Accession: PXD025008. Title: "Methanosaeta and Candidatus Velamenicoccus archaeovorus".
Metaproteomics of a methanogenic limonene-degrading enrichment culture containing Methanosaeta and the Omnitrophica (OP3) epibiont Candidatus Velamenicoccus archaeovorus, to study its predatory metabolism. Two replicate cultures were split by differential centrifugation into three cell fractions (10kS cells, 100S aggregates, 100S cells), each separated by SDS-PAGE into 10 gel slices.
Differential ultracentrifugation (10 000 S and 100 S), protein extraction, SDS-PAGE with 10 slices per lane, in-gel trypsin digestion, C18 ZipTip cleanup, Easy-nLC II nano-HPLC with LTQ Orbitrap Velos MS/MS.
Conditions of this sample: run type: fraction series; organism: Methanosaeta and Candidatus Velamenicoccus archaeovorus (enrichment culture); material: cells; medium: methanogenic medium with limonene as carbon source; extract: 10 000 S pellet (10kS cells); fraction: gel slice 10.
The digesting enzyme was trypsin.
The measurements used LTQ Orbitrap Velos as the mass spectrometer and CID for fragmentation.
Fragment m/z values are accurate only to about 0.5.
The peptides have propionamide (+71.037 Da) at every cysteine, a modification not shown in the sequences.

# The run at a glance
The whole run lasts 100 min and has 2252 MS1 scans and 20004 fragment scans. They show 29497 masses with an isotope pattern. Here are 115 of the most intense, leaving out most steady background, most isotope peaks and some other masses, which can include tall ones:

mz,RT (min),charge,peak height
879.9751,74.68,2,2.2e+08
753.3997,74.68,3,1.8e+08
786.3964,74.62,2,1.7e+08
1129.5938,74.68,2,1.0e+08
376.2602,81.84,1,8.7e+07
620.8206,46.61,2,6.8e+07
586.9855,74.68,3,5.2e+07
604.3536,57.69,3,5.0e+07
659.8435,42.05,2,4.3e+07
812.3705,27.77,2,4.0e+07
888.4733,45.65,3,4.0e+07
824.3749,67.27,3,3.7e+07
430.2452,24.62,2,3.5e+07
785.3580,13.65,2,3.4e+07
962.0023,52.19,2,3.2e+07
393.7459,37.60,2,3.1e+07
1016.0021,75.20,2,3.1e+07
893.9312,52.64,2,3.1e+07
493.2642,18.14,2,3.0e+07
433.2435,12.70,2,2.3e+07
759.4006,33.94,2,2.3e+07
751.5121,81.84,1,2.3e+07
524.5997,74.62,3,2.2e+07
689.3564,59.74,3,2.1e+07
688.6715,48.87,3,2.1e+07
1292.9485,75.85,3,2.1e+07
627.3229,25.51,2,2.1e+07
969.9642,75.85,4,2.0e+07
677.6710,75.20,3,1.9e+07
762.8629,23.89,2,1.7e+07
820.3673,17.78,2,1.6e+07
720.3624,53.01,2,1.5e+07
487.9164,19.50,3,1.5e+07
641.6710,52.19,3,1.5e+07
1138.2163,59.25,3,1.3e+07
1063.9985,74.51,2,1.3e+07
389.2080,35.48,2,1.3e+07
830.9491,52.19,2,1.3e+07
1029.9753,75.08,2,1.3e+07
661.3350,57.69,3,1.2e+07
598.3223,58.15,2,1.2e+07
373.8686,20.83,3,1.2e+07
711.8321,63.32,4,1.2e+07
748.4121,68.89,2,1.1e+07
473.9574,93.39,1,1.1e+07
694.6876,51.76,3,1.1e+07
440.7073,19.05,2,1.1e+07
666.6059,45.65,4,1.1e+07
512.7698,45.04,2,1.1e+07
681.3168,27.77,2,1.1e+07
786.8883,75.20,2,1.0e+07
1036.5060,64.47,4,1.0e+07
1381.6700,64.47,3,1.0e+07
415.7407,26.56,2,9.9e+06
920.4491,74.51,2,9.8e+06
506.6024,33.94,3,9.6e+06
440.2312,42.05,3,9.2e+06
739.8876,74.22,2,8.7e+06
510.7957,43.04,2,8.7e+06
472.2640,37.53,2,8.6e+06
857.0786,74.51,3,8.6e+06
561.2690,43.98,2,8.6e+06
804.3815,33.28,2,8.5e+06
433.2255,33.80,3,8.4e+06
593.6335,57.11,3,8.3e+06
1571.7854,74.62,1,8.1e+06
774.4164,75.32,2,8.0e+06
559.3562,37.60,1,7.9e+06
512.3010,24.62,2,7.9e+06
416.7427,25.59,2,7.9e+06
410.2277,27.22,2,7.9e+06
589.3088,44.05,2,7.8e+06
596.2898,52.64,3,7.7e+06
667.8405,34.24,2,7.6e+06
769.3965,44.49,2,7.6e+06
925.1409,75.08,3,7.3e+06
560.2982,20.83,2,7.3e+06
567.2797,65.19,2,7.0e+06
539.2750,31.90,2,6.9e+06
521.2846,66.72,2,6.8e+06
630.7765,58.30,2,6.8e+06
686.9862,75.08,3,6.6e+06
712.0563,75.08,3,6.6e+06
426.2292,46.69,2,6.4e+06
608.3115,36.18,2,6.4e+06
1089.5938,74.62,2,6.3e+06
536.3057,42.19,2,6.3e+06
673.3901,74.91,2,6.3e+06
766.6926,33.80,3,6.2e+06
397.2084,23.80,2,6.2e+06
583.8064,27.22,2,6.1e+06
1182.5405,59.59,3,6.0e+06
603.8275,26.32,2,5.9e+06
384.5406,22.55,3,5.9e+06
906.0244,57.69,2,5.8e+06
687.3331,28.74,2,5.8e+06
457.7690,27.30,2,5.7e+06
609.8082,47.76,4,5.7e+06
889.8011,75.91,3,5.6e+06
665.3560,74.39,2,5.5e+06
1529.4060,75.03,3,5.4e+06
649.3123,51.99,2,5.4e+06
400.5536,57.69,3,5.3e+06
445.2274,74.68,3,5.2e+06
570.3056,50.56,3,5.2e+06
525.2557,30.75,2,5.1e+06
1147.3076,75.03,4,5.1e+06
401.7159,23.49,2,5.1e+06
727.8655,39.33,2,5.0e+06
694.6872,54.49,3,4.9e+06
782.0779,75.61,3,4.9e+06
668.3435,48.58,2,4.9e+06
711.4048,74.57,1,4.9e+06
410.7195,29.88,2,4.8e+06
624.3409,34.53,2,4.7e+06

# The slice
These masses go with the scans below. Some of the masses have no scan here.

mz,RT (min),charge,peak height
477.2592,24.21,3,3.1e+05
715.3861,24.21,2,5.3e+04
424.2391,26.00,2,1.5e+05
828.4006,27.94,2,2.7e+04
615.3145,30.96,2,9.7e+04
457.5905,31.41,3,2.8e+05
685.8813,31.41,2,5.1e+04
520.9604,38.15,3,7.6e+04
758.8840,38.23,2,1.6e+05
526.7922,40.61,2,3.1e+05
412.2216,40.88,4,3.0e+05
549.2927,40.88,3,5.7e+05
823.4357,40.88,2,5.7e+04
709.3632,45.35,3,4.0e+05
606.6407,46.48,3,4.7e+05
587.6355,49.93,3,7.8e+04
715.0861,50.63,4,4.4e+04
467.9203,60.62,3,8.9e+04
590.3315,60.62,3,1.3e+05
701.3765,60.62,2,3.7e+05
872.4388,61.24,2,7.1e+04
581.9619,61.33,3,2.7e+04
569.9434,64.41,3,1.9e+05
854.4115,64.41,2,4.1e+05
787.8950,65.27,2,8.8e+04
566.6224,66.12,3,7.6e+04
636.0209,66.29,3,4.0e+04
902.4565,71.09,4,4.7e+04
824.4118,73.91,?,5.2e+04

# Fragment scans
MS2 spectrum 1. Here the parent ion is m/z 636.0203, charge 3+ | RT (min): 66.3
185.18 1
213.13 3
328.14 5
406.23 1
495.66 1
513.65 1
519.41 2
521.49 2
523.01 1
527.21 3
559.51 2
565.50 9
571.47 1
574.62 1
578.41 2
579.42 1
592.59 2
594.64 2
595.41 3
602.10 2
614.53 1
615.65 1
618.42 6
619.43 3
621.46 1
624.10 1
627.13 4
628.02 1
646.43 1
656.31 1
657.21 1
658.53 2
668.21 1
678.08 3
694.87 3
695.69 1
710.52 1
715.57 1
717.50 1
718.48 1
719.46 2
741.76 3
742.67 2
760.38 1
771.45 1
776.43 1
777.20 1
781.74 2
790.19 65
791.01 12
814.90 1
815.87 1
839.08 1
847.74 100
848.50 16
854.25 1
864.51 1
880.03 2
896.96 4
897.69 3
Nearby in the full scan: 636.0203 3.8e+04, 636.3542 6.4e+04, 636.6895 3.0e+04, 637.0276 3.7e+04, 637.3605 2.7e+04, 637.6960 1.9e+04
Peptide candidates:
#1 IVDPGLKPYGFSLLGAMK	99%
Peak assignments:
b2+ 213.13
b3+ 328.14
y15+++ 527.21
y16+++ 565.50
b6+ 595.41
y15++ 790.19
y16++ 847.74
y17++ 896.96

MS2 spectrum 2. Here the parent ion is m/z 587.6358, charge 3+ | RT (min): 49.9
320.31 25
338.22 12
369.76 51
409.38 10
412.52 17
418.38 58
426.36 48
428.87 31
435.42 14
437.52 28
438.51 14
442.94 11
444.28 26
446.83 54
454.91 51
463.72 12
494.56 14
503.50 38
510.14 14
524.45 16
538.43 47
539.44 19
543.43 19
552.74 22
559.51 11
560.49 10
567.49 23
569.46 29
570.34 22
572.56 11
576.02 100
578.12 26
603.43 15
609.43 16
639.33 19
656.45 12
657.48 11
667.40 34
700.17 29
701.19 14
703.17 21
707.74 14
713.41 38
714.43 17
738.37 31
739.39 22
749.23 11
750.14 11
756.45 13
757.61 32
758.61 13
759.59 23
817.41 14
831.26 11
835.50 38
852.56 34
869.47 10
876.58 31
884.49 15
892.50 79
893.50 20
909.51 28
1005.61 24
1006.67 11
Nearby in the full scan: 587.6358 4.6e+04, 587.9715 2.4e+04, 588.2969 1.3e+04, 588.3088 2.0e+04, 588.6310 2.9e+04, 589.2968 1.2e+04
Peptide candidates:
#1 QDLYHVIGPAETVYR	99%
Peak assignments:
y2+ 338.22
y7++ 418.38
b7-H2O++ 426.36
b7++ 435.42
y8++ 446.83
b8-H2O++ 454.91
b8++ 463.72
y9++ 503.50
y4+ 538.43
y4+ M+1 539.44
b5-H2O+ 639.33
y5+ 667.40
y12++ 703.17
y6+ 738.37
b6+ 756.45
y13++ 759.59
y7+ 835.50
b7+ 869.47
y8+ 892.50
y8+ M+1 893.50
y9+ 1005.61
y9+ M+1 1006.67

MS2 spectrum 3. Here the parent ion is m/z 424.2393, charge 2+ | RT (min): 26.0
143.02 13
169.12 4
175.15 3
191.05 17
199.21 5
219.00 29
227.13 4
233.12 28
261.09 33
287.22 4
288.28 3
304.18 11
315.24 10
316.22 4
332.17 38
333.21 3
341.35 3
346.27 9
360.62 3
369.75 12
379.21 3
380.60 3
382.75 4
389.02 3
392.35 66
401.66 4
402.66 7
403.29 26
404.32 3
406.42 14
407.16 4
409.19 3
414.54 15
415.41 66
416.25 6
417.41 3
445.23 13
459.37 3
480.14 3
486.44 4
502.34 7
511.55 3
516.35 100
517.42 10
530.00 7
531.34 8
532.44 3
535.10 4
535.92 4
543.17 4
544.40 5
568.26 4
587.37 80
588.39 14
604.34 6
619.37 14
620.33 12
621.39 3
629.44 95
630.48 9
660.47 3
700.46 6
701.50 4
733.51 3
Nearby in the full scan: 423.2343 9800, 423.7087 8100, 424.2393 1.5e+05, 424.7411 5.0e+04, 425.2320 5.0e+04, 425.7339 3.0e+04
Peptide candidates:
#1 M[+15.9949]LAIVER	95%
Peak assignments:
y1+ 175.15
a2+ 233.12
b2+ 261.09
y2-NH3+ 287.22
y2+ or a3+ 304.18
b3+ 332.17
y3+ 403.29
y3+ M+1 404.32
precursor-H2O++ 415.41
b4+ 445.23
y4+ 516.35
y4+ M+1 517.42
b5+ 544.40
y5+ 587.37
y5+ M+1 588.39
y6+ 700.46

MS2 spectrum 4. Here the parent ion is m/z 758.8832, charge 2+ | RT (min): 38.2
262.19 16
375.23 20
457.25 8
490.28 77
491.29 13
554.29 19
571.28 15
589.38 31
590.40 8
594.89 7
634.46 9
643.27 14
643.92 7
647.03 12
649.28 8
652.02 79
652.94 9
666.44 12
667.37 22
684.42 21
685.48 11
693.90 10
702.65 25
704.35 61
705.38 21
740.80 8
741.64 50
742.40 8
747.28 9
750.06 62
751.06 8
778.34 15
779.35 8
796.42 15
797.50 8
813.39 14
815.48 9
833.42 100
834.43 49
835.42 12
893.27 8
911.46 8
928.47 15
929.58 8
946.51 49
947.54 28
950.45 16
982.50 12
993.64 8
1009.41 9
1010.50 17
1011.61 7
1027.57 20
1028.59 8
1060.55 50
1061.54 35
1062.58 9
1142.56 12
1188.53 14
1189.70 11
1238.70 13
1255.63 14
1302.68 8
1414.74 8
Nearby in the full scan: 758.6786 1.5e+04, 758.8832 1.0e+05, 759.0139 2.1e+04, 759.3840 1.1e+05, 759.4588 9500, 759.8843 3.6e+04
Peptide candidates:
#1 LTNQNLEDVDISR	99%
Peak assignments:
y2+ 262.19
y3+ 375.23
b4+ 457.25
y4+ 490.28
y4+ M+1 491.29
b5-NH3+ 554.29
b5+ 571.28
y5+ 589.38
y5+ M+1 590.40
y10++ 594.89
y11++ 652.02
b6-H2O+ 666.44
b6-NH3+ 667.37
b6+ 684.42
b6+ M+1 685.48
y12++ 702.65
y6+ 704.35
y6+ M+1 705.38
precursor-H2O++ 750.06
b7-NH3+ 796.42
b7-NH3+ M+1 797.50
b7+ 813.39
y7+ 833.42
y7+ M+1 834.43
b8-NH3+ 911.46
b8+ 928.47
y8+ 946.51
y8+ M+1 947.54
b9-NH3+ 1010.50
b9-NH3+ M+1 1011.61
b9+ 1027.57
b9+ M+1 1028.59
y9+ 1060.55
y9+ M+1 1061.54
b10+ 1142.56
y10+ 1188.53
y10+ M+1 1189.70
b11-NH3+ 1238.70
b11+ 1255.63
y11+ 1302.68

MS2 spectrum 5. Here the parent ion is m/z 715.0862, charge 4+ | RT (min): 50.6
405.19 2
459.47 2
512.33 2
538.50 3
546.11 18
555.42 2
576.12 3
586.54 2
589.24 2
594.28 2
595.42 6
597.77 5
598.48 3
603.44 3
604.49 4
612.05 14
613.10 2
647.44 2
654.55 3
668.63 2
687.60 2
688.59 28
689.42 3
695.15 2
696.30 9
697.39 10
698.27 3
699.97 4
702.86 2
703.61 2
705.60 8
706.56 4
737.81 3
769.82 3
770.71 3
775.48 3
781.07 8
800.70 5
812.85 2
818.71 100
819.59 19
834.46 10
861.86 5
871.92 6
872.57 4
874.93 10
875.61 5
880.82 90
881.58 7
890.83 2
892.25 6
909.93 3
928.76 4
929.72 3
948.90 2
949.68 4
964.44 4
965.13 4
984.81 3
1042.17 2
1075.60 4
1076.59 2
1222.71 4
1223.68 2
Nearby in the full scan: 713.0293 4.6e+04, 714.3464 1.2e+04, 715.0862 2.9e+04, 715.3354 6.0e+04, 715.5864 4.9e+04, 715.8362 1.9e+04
Peptide candidates:
#1 AFGEIEKN[+0.9840]ANFPYPAPPKETDDYDK	65%
#2 AFGEIEKNAN[+0.9840]FPYPAPPKETDDYDK	30%
The site of the modification is ambiguous.
Peak assignments (top candidate):
b4+ 405.19
y14+++ 546.11
b11++ 612.05
b6+ 647.44
y12++ 688.59
y13++ 769.82
b7+ 775.48
y20+++ 781.07
y14++ or y21+++ 818.71
y23+++ 880.82
y16++ 948.90
b10+ 1075.60
b10+ M+1 1076.59
b11+ 1222.71
b11+ M+1 1223.68

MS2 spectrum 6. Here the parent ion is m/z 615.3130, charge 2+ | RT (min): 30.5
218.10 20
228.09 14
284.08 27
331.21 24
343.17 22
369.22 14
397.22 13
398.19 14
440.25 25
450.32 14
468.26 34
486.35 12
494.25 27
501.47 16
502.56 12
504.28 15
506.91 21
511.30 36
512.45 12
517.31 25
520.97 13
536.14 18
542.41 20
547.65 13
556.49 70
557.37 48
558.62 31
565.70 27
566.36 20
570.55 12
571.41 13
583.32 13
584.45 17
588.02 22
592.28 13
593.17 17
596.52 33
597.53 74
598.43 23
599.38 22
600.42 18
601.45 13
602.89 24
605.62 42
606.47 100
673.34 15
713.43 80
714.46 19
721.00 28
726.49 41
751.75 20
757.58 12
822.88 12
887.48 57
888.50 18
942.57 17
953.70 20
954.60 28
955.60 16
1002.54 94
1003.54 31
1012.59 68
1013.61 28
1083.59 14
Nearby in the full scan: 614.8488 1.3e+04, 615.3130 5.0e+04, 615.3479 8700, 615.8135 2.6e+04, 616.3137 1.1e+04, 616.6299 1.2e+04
Peptide candidates:
#1 LNDCVGPEIAK	99%
Peak assignments:
y2+ 218.10
b2+ 228.09
y3+ 331.21
b3+ 343.17
b4+ 517.31
y5+ 557.37
precursor-H2O++ 606.47
b6+ 673.34
y7+ 713.43
y7+ M+1 714.46
y8+ 887.48
y8+ M+1 888.50
y9+ 1002.54
y9+ M+1 1003.54
b9+ 1012.59
b9+ M+1 1013.61
b10+ 1083.59

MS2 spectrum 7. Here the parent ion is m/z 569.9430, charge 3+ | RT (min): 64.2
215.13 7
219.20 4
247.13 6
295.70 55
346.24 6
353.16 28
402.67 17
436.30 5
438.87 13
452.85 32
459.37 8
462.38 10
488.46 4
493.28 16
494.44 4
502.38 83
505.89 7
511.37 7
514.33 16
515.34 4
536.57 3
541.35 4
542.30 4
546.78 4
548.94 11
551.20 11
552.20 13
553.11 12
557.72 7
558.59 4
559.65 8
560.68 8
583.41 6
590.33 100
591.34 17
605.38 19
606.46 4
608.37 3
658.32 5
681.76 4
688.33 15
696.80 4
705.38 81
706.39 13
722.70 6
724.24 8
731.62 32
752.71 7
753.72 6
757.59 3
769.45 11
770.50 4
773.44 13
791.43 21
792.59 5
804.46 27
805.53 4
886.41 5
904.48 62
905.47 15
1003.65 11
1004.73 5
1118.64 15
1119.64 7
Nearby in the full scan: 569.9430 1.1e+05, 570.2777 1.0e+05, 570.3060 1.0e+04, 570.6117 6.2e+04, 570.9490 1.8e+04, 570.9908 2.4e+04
Peptide candidates:
#1 FVVDGSWIVDPGCSR	99%
Peak assignments:
a2+ 219.20
y5++ 295.70
b3+ 346.24
y6++ 353.16
y7++ 402.67
y3+ 436.30
b8++ 452.85
y8++ 459.37
y4+ 493.28
y4+ M+1 494.44
b9++ 502.38
y9++ 552.20
b10++ 559.65
y5+ 590.33
y5+ M+1 591.34
b6+ 605.38
b6+ M+1 606.46
b11++ 608.37
y6-NH3+ 688.33
y6+ 705.38
y6+ M+1 706.39
y13++ 731.62
b7-H2O+ 773.44
b7+ 791.43
b7+ M+1 792.59
y7+ 804.46
y7+ M+1 805.53
b8+ 904.48
b8+ M+1 905.47
b9+ 1003.65
b9+ M+1 1004.73
b10+ 1118.64
b10+ M+1 1119.64

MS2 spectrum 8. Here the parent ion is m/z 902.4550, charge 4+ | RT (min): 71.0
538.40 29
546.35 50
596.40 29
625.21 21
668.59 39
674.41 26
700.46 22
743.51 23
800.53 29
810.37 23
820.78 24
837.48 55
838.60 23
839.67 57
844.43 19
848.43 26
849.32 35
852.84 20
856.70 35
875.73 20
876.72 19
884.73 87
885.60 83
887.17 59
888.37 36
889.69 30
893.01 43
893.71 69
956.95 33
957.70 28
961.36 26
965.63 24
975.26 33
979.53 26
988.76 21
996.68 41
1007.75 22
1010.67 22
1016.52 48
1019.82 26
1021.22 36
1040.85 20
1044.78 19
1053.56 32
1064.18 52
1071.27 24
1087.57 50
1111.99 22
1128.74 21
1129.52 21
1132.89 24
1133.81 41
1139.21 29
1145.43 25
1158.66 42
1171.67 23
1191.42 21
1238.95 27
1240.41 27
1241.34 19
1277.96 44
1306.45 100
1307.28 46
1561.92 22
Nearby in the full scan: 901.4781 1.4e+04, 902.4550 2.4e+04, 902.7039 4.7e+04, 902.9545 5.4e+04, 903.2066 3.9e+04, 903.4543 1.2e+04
Peptide candidates:
#1 QGAAALITGNVGPNAMQTLSAANIDVYQYQGAGSVR	90%
Peak assignments:
y6+ 546.35
y7+ 674.41
y8+ 837.48
y8+ M+1 838.60
b18-H2O++ 839.67
b18++ 848.43
y16++ 856.70
y18++ 956.95
y9+ 965.63
b21-H2O++ 975.26
b11-NH3+ 979.53
b11+ 996.68
b22-H2O++ 1010.67
b22++ 1019.82
b12+ 1053.56
y20++ 1071.27
y10+ 1128.74
b26++ 1240.41
y24++ 1277.96
y25++ 1306.45

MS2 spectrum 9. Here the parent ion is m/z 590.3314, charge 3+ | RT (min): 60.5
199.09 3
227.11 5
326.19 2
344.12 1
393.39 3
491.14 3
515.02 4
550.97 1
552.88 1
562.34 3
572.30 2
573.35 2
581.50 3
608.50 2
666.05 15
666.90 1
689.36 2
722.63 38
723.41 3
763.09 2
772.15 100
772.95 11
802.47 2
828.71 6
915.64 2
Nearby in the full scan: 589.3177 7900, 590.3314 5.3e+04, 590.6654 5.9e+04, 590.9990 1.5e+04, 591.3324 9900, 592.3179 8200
Peptide candidates:
#1 ILVIDDEADIREIVR	99%
Peak assignments:
a2+ 199.09
b2+ 227.11
b3+ 326.19
y6++ 393.39
y13+++ 515.02
y11++ 666.05
y12++ 722.63
y13-H2O++ 763.09
y13++ 772.15
y14++ 828.71

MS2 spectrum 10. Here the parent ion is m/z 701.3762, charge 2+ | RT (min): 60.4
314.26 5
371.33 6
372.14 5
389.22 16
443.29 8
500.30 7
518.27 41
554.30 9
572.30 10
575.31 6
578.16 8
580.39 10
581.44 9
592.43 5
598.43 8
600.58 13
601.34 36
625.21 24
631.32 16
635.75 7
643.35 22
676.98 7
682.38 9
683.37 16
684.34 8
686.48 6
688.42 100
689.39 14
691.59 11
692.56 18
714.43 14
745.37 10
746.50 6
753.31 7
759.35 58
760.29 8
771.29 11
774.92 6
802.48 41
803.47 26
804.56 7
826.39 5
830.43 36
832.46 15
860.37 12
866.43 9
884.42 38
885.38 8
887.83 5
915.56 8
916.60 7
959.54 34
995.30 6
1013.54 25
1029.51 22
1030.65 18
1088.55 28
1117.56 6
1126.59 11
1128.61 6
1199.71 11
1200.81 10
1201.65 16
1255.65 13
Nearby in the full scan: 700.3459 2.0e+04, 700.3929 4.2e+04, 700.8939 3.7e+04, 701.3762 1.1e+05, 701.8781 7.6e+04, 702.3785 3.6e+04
Peptide candidates:
#1 SLLEEAAGLEIEK	99%
Peak assignments:
b3+ 314.26
y3+ 389.22
b4+ 443.29
y4-H2O+ 500.30
y4+ 518.27
b5-H2O+ 554.30
b5+ 572.30
y11-H2O++ 592.43
y11++ 601.34
y5+ 631.32
b6+ 643.35
y6+ 688.42
y6+ M+1 689.39
precursor-H2O++ 692.56
b7+ 714.43
b8-H2O+ 753.31
y7+ 759.35
y7+ M+1 760.29
b8+ 771.29
y8+ 830.43
b9-H2O+ 866.43
b9+ 884.42
b9+ M+1 885.38
y9+ 959.54
b10+ 1013.54
y10+ 1088.55
b11+ 1126.59
y11+ 1201.65
b12+ 1255.65

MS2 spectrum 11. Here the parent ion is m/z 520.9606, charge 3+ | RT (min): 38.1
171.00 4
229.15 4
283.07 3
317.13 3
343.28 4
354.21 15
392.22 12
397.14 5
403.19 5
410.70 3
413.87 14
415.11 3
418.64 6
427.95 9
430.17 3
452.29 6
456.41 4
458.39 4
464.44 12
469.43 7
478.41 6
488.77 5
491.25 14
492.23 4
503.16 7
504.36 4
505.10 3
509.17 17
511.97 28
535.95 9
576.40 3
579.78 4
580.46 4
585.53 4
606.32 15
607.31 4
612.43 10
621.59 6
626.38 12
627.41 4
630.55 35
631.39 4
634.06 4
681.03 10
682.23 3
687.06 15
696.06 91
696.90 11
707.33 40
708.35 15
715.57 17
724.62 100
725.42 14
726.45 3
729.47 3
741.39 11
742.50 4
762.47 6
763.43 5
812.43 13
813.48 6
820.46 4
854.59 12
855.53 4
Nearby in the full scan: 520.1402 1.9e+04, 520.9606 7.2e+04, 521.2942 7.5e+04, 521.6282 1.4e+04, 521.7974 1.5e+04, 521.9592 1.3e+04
Peptide candidates:
#1 LGMTKPLITDVGSTK	99%
Peak assignments:
y3-H2O+ 317.13
y7++ 354.21
y4+ 392.22
b4+ 403.19
y8++ 410.70
b8++ 427.95
y13+++ 464.44
b9++ 478.41
y5+ 491.25
y5+ M+1 492.23
b10++ 535.95
y6+ 606.32
y6+ M+1 607.31
y12++ 630.55
y13-H2O++ 687.06
y13++ 696.06
y7+ 707.33
y7+ M+1 708.35
y14-H2O++ 715.57
y14++ 724.62
b7+ 741.39
b7+ M+1 742.50
y8+ 820.46
b8+ 854.59
b8+ M+1 855.53

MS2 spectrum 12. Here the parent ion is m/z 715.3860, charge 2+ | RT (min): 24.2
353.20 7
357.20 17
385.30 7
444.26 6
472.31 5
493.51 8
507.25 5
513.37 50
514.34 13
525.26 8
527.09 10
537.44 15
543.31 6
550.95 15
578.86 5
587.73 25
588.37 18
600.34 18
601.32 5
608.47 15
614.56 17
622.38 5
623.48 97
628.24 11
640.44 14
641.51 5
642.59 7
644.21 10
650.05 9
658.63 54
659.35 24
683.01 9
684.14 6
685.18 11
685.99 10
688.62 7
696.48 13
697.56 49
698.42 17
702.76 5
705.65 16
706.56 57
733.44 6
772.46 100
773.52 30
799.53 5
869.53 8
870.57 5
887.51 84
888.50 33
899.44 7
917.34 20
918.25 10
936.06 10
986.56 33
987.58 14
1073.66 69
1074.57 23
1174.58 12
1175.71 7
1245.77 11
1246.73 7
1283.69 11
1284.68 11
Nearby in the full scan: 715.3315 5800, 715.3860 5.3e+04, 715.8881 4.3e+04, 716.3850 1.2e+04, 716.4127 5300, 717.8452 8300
Peptide candidates:
#1 IAATSVDGSDRPLK	99%
Peak assignments:
b4+ or y3+ 357.20
b5+ 444.26
y4+ 513.37
y4+ M+1 514.34
b6-H2O+ 525.26
y10++ or b11++ 537.44
b6+ 543.31
y11-H2O++ 578.86
y12++ 623.48
y5+ 628.24
b7-H2O+ 640.44
b7-H2O+ M+1 641.51
y13-H2O++ 650.05
y13++ or b7+ 658.63
precursor-H2O++ 706.56
y7+ 772.46
y7+ M+1 773.52
y8-H2O+ 869.53
y8+ 887.51
y8+ M+1 888.50
b10-H2O+ 899.44
b10+ 917.34
b10+ M+1 918.25
y9+ 986.56
y9+ M+1 987.58
y10+ 1073.66
y10+ M+1 1074.57
y11+ 1174.58
y11+ M+1 1175.71
y12+ 1245.77
y12+ M+1 1246.73
b13+ 1283.69
b13+ M+1 1284.68

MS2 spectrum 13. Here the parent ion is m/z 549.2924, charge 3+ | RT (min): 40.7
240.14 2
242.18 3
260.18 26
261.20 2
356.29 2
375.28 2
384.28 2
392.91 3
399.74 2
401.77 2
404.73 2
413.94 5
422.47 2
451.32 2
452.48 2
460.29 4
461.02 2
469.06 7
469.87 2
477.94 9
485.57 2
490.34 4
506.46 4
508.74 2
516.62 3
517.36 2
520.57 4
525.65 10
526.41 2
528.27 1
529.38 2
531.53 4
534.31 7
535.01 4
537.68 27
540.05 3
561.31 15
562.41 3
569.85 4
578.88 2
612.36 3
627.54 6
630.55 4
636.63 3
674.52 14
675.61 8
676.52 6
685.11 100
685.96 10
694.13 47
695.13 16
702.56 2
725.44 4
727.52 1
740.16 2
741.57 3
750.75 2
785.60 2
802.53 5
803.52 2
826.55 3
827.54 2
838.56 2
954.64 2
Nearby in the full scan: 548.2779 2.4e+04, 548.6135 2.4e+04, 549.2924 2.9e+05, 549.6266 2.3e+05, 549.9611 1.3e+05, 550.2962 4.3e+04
Peptide candidates:
#1 EKEKDLTQLADDIK	99%
Peak assignments:
y2+ 260.18
b8-H2O++ 477.94
y4+ 490.34
y5+ 561.31
y5+ M+1 562.41
b5-H2O+ 612.36
b11++ 636.63
y6+ 674.52
y6+ M+1 675.61
b12-H2O++ 685.11
b12++ 694.13
b6-H2O+ 725.44
y7+ 802.53
y7+ M+1 803.52
b7-H2O+ 826.55

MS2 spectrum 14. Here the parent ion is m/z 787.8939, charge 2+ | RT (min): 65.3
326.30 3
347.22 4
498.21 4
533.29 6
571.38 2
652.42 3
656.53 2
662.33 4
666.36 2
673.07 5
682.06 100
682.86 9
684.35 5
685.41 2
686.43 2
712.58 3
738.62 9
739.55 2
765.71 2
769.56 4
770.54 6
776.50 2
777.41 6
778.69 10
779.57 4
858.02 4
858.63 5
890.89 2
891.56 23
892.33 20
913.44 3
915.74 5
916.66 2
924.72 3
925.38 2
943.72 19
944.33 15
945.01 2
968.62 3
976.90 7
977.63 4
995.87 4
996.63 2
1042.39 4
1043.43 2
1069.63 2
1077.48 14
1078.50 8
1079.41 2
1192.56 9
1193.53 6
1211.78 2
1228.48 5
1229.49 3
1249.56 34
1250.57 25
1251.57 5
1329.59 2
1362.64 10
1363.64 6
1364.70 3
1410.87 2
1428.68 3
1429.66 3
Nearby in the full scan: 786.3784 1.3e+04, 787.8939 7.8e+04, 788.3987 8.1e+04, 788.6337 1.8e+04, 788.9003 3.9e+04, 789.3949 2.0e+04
Peptide candidates:
#1 VLIGDWNDEWTVK	99%
Peak assignments:
b3+ 326.30
y3+ 347.22
b5+ 498.21
y4+ 533.29
y5+ 662.33
b6-H2O+ 666.36
y11++ 682.06
b6+ 684.35
b6+ M+1 685.41
y12++ 738.62
y6+ 777.41
precursor-H2O++ 778.69
y7+ 891.56
b8+ 913.44
b9+ 1042.39
b9+ M+1 1043.43
y8+ 1077.48
y8+ M+1 1078.50
y9+ 1192.56
y9+ M+1 1193.53
b10+ 1228.48
b10+ M+1 1229.49
y10+ 1249.56
y10+ M+1 1250.57
b11+ 1329.59
y11+ 1362.64
y11+ M+1 1363.64
b12+ 1428.68
b12+ M+1 1429.66

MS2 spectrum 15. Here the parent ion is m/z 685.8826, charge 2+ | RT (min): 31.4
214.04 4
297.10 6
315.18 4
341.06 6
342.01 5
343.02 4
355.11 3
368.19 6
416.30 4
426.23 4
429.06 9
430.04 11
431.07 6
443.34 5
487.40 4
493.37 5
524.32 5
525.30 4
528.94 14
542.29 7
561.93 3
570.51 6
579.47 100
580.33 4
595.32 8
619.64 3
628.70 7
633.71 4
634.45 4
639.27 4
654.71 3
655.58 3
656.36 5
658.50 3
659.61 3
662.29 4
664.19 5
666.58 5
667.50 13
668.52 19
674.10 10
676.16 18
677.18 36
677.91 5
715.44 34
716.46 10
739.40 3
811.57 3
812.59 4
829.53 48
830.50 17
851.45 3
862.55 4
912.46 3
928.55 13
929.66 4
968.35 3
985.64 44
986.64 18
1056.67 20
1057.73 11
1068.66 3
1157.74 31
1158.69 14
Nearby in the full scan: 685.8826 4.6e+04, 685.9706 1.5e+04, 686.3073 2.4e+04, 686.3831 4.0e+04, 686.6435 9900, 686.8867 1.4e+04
Peptide candidates:
#1 NVTAGVNPMALKR	99%
Peak assignments:
b2+ 214.04
b3+ 315.18
b4-H2O+ 368.19
y3+ 416.30
b5-NH3+ 426.23
b5+ 443.34
y4+ 487.40
y9++ 493.37
b6-H2O+ 524.32
y10++ 528.94
b6+ 542.29
y11++ 579.47
b7-NH3+ 639.27
b7+ 656.36
precursor-H2O++ 677.18
y6+ 715.44
y6+ M+1 716.46
y7-NH3+ 812.59
y7+ 829.53
y7+ M+1 830.50
y8+ 928.55
y8+ M+1 929.66
y9+ 985.64
y9+ M+1 986.64
y10+ 1056.67
y10+ M+1 1057.73
b11+ 1068.66
y11+ 1157.74
y11+ M+1 1158.69

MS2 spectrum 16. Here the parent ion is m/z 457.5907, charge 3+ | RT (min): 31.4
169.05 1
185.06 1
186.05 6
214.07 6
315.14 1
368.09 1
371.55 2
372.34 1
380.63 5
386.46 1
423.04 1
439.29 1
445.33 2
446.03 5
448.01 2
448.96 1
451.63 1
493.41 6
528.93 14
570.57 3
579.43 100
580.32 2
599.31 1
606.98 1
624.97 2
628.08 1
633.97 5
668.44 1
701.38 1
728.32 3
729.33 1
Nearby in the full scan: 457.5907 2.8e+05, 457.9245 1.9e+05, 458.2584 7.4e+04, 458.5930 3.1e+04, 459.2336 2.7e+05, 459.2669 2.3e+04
Same neutral mass as scan 15, at another charge and at about the same time. Recurring here: that scan's b2+, y9++, y10++ and y11++.
Peptide candidates:
#1 NVTAGVNPMALKR	90%
Peak assignments:
a2+ 186.05
b2+ 214.07
y9++ 493.41
y10++ 528.93
y11++ 579.43

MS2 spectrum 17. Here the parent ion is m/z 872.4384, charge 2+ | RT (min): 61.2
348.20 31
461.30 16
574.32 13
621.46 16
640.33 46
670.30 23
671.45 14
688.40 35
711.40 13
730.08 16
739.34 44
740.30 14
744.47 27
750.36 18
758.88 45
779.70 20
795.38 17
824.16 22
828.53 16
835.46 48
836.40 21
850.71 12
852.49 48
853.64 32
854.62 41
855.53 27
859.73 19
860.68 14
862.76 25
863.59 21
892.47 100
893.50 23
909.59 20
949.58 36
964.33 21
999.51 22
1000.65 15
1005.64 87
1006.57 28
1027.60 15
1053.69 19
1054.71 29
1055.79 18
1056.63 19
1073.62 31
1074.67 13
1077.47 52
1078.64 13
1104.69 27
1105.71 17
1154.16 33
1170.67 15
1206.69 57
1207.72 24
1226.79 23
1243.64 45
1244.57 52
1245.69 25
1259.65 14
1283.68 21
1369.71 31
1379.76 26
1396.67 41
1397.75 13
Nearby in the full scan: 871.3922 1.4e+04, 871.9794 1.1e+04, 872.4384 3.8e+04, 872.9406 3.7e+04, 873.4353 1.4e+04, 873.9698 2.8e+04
Compared with scan 2, this peptide measures about 17.02 Da lighter. Shared peaks include that scan's y7+, y8+ and y9+. Shifted by that mass: that scan's b6+ to 739.34, b7+ to 852.49.
Peptide candidates:
#1 [-17.0265]-QDLYHVIGPAETVYR	99%
Peak assignments:
y11++ 621.46
b5+ 640.33
a6+ 711.40
b6+ 739.34
b6+ M+1 740.30
y7+ 835.46
y7+ M+1 836.40
b7+ 852.49
b7+ M+1 853.64
y8+ 892.47
y8+ M+1 893.50
b8+ 909.59
y9+ 1005.64
b10+ 1077.47
b10+ M+1 1078.64
y10+ 1104.69
y10+ M+1 1105.71
b11+ 1206.69
b11+ M+1 1207.72

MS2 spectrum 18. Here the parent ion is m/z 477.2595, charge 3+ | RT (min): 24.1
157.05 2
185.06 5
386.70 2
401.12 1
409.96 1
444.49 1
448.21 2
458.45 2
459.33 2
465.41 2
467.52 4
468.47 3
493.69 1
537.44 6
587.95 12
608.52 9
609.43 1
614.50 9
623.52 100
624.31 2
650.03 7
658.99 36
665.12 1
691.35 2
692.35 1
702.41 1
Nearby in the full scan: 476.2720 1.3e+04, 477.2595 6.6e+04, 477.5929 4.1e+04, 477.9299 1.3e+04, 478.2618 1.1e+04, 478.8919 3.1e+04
Peptide candidates:
#1 IAATSVDGSDRPLK	90%
Peak assignments:
a2+ 157.05
b2+ 185.06
b10++ 459.33
y11++ 587.95
y12-H2O++ 614.50
y12++ 623.52
y13-H2O++ 650.03
y13++ 658.99

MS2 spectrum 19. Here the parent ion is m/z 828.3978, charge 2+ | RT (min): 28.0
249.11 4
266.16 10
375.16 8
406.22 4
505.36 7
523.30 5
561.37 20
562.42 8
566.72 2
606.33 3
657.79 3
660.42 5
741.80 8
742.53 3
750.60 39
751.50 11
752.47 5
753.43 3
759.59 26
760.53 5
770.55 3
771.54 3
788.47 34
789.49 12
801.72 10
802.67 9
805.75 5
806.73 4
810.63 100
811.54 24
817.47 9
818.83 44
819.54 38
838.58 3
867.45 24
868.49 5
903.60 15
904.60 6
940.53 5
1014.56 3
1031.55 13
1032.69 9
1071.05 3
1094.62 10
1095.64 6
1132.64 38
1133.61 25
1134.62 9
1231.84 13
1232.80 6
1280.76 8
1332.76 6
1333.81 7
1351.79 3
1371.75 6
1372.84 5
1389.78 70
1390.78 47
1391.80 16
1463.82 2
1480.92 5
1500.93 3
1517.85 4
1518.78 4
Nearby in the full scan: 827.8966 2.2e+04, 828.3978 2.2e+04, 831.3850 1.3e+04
Peptide candidates:
#1 HQGTVTQDQVWAER selected as M+1	99%
Peak assignments:
b2-NH3+ 249.11
b2+ 266.16
y3+ 375.16
b4-H2O+ 406.22
b5-H2O+ 505.36
b5+ 523.30
y4+ 561.37
y4+ M+1 562.42
b6-H2O+ 606.33
y5+ 660.42
y13-H2O++ 750.60
b7+ 752.47
b7+ M+1 753.43
y13++ 759.59
y6-H2O+ 770.55
y6+ 788.47
y6+ M+1 789.49
precursor-H2O++ 818.83
b8+ 867.45
b8+ M+1 868.49
y7+ 903.60
y7+ M+1 904.60
y8-NH3+ 1014.56
y8+ 1031.55
y8+ M+1 1032.69
b10+ 1094.62
b10+ M+1 1095.64
y9+ 1132.64
y9+ M+1 1133.61
y10+ 1231.84
y10+ M+1 1232.80
b11+ 1280.76
y11+ 1332.76
b12-H2O+ 1333.81
b12+ 1351.79
y12-H2O+ 1371.75
y12-H2O+ M+1 1372.84
y12+ 1389.78
y12+ M+1 1390.78
b13-NH3+ 1463.82
y13+ 1517.85
y13+ M+1 1518.78

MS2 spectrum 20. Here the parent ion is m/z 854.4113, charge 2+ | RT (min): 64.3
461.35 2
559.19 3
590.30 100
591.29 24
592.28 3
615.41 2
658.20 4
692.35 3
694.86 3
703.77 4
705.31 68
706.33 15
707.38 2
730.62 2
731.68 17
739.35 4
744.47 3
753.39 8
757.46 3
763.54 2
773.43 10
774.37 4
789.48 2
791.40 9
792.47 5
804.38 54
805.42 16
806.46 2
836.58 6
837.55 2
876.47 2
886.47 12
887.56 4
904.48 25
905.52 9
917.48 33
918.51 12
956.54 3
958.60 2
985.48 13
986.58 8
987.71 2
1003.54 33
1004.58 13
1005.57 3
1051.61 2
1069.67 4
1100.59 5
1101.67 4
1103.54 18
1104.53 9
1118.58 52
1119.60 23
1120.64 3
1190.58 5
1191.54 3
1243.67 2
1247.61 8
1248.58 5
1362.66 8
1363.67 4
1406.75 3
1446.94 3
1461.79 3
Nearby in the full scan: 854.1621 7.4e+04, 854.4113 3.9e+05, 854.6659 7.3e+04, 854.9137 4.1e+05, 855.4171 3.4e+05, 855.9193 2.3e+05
The same neutral mass as scan 7, in a different charge state and at about the same time. Recurring here: scan 7's b7+, b8+, b9+, b10+, y5+, y6+, y7+ and y13++.
Peptide candidates:
#1 FVVDGSWIVDPGCSR	99%
Peak assignments:
b4+ 461.35
y5+ 590.30
y5+ M+1 591.29
y6+ 705.31
y6+ M+1 706.33
y13++ 731.68
b7-H2O+ 773.43
b7-H2O+ M+1 774.37
b7+ 791.40
b7+ M+1 792.47
y7+ 804.38
y7+ M+1 805.42
a8+ 876.47
b8-H2O+ 886.47
b8-H2O+ M+1 887.56
b8+ 904.48
b8+ M+1 905.52
y8+ 917.48
y8+ M+1 918.51
b9-H2O+ 985.48
b9-H2O+ M+1 986.58
b9+ 1003.54
b9+ M+1 1004.58
b10-H2O+ 1100.59
b10-H2O+ M+1 1101.67
y9+ 1103.54
y9+ M+1 1104.53
b10+ 1118.58
b10+ M+1 1119.60
y10+ 1190.58
y10+ M+1 1191.54
y11+ 1247.61
y11+ M+1 1248.58
y12+ 1362.66
y12+ M+1 1363.67
y13+ 1461.79

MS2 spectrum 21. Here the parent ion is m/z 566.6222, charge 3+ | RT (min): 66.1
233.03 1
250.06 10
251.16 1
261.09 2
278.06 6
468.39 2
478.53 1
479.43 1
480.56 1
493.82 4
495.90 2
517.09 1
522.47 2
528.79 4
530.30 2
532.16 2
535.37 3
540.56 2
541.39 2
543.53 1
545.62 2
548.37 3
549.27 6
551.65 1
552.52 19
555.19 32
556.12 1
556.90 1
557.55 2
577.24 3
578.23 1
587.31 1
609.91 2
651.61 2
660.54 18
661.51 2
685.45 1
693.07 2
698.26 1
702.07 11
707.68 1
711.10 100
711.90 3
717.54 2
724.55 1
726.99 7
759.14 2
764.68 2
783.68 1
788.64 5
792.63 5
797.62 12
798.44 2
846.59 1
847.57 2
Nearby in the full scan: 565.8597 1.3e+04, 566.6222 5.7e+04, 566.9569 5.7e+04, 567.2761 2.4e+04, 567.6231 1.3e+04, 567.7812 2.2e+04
Peptide candidates:
#1 NYTTDLHEFGIFLK	95%
Peak assignments:
a2+ 250.06
b2+ 278.06
y13+++ 528.79
y9++ or b9-H2O++ 552.52
y11++ 660.54
y12-H2O++ 702.07
y12++ 711.10
y13++ 792.63

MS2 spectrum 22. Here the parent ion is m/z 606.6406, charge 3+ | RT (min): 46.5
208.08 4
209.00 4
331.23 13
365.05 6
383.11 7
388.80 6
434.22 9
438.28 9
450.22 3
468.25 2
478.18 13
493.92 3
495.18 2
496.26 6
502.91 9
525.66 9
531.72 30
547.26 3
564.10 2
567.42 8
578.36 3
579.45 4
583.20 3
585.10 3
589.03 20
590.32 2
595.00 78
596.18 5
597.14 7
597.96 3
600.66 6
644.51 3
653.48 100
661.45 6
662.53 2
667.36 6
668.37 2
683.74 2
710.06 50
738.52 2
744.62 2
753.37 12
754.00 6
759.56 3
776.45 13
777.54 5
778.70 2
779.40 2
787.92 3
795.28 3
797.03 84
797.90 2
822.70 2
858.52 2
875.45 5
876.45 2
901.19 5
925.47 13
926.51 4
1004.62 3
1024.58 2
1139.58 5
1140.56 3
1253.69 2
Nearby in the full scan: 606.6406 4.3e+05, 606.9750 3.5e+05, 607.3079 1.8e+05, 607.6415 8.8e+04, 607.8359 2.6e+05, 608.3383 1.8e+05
Peptide candidates:
#1 QPSSLTAEEVDNIMKR	99%
Peak assignments:
b2-H2O+ 208.08
y5++ 331.23
b4-NH3+ 383.11
y6++ 388.80
y3+ 434.22
y7++ 438.28
b5-NH3+ 496.26
y8++ or y13+++ 502.91
y14-H2O+++ 525.66
y14+++ 531.72
y4+ 547.26
y9++ 567.42
b11++ 579.45
y11++ 653.48
y5+ 661.45
y5+ M+1 662.53
b7-H2O+ 667.36
y12++ 710.06
y13++ 753.37
y6+ 776.45
y6+ M+1 777.54
y14++ 797.03
y7+ 875.45
y7+ M+1 876.45
b9-H2O+ 925.47
b9-H2O+ M+1 926.51
y8+ 1004.62
b10-H2O+ 1024.58
b11-H2O+ 1139.58
b12-H2O+ 1253.69

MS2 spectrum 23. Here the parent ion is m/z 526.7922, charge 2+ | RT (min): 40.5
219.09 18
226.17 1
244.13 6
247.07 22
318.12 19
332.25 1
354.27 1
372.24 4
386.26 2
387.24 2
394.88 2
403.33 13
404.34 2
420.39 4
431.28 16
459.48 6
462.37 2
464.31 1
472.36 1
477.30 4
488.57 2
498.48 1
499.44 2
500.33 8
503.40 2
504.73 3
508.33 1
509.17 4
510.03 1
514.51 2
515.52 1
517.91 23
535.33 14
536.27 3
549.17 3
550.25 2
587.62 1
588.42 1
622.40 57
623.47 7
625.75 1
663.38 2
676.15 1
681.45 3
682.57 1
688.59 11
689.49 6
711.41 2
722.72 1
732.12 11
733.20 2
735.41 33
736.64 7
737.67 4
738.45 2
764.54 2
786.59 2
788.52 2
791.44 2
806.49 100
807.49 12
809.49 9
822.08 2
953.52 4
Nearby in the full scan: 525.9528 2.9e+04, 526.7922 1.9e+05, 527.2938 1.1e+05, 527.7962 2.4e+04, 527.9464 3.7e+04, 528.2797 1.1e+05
Peptide candidates:
#1 VFALSYQPK	99%
Peak assignments:
a2+ 219.09
y2+ 244.13
b2+ 247.07
b3+ 318.12
y3+ 372.24
a4+ 403.33
b4+ 431.28
y8++ 477.30
b5-H2O+ 500.33
precursor-H2O++ 517.91
y4+ 535.33
y4+ M+1 536.27
y5+ 622.40
y5+ M+1 623.47
b6+ 681.45
b6+ M+1 682.57
y6+ 735.41
y7-H2O+ 788.52
y7+ 806.49
y7+ M+1 807.49
b7+ 809.49
y8+ 953.52

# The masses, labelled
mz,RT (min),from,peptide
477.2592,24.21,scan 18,IAATSVDGSDRPLK
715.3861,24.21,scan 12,IAATSVDGSDRPLK
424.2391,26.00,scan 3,M[+15.9949]LAIVER
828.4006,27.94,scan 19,HQGTVTQDQVWAER selected as M+1
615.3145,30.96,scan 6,LNDCVGPEIAK
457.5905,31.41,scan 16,NVTAGVNPMALKR
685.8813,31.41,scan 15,NVTAGVNPMALKR
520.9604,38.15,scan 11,LGMTKPLITDVGSTK
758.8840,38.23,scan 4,LTNQNLEDVDISR
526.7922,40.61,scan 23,VFALSYQPK
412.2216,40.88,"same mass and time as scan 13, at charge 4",EKEKDLTQLADDIK
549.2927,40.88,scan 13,EKEKDLTQLADDIK
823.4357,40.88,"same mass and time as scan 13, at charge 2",EKEKDLTQLADDIK
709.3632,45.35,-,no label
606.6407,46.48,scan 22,QPSSLTAEEVDNIMKR
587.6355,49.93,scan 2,QDLYHVIGPAETVYR
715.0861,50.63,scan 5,AFGEIEKN[+0.9840]ANFPYPAPPKETDDYDK (site uncertain)
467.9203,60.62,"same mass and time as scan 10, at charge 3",SLLEEAAGLEIEK
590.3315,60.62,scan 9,ILVIDDEADIREIVR
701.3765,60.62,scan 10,SLLEEAAGLEIEK
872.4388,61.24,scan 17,[-17.0265]-QDLYHVIGPAETVYR
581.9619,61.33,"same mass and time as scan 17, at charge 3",[-17.0265]-QDLYHVIGPAETVYR
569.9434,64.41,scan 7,FVVDGSWIVDPGCSR
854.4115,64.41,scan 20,FVVDGSWIVDPGCSR
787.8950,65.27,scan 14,VLIGDWNDEWTVK
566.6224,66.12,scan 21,NYTTDLHEFGIFLK
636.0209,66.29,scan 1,IVDPGLKPYGFSLLGAMK
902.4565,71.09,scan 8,QGAAALITGNVGPNAMQTLSAANIDVYQYQGAGSVR
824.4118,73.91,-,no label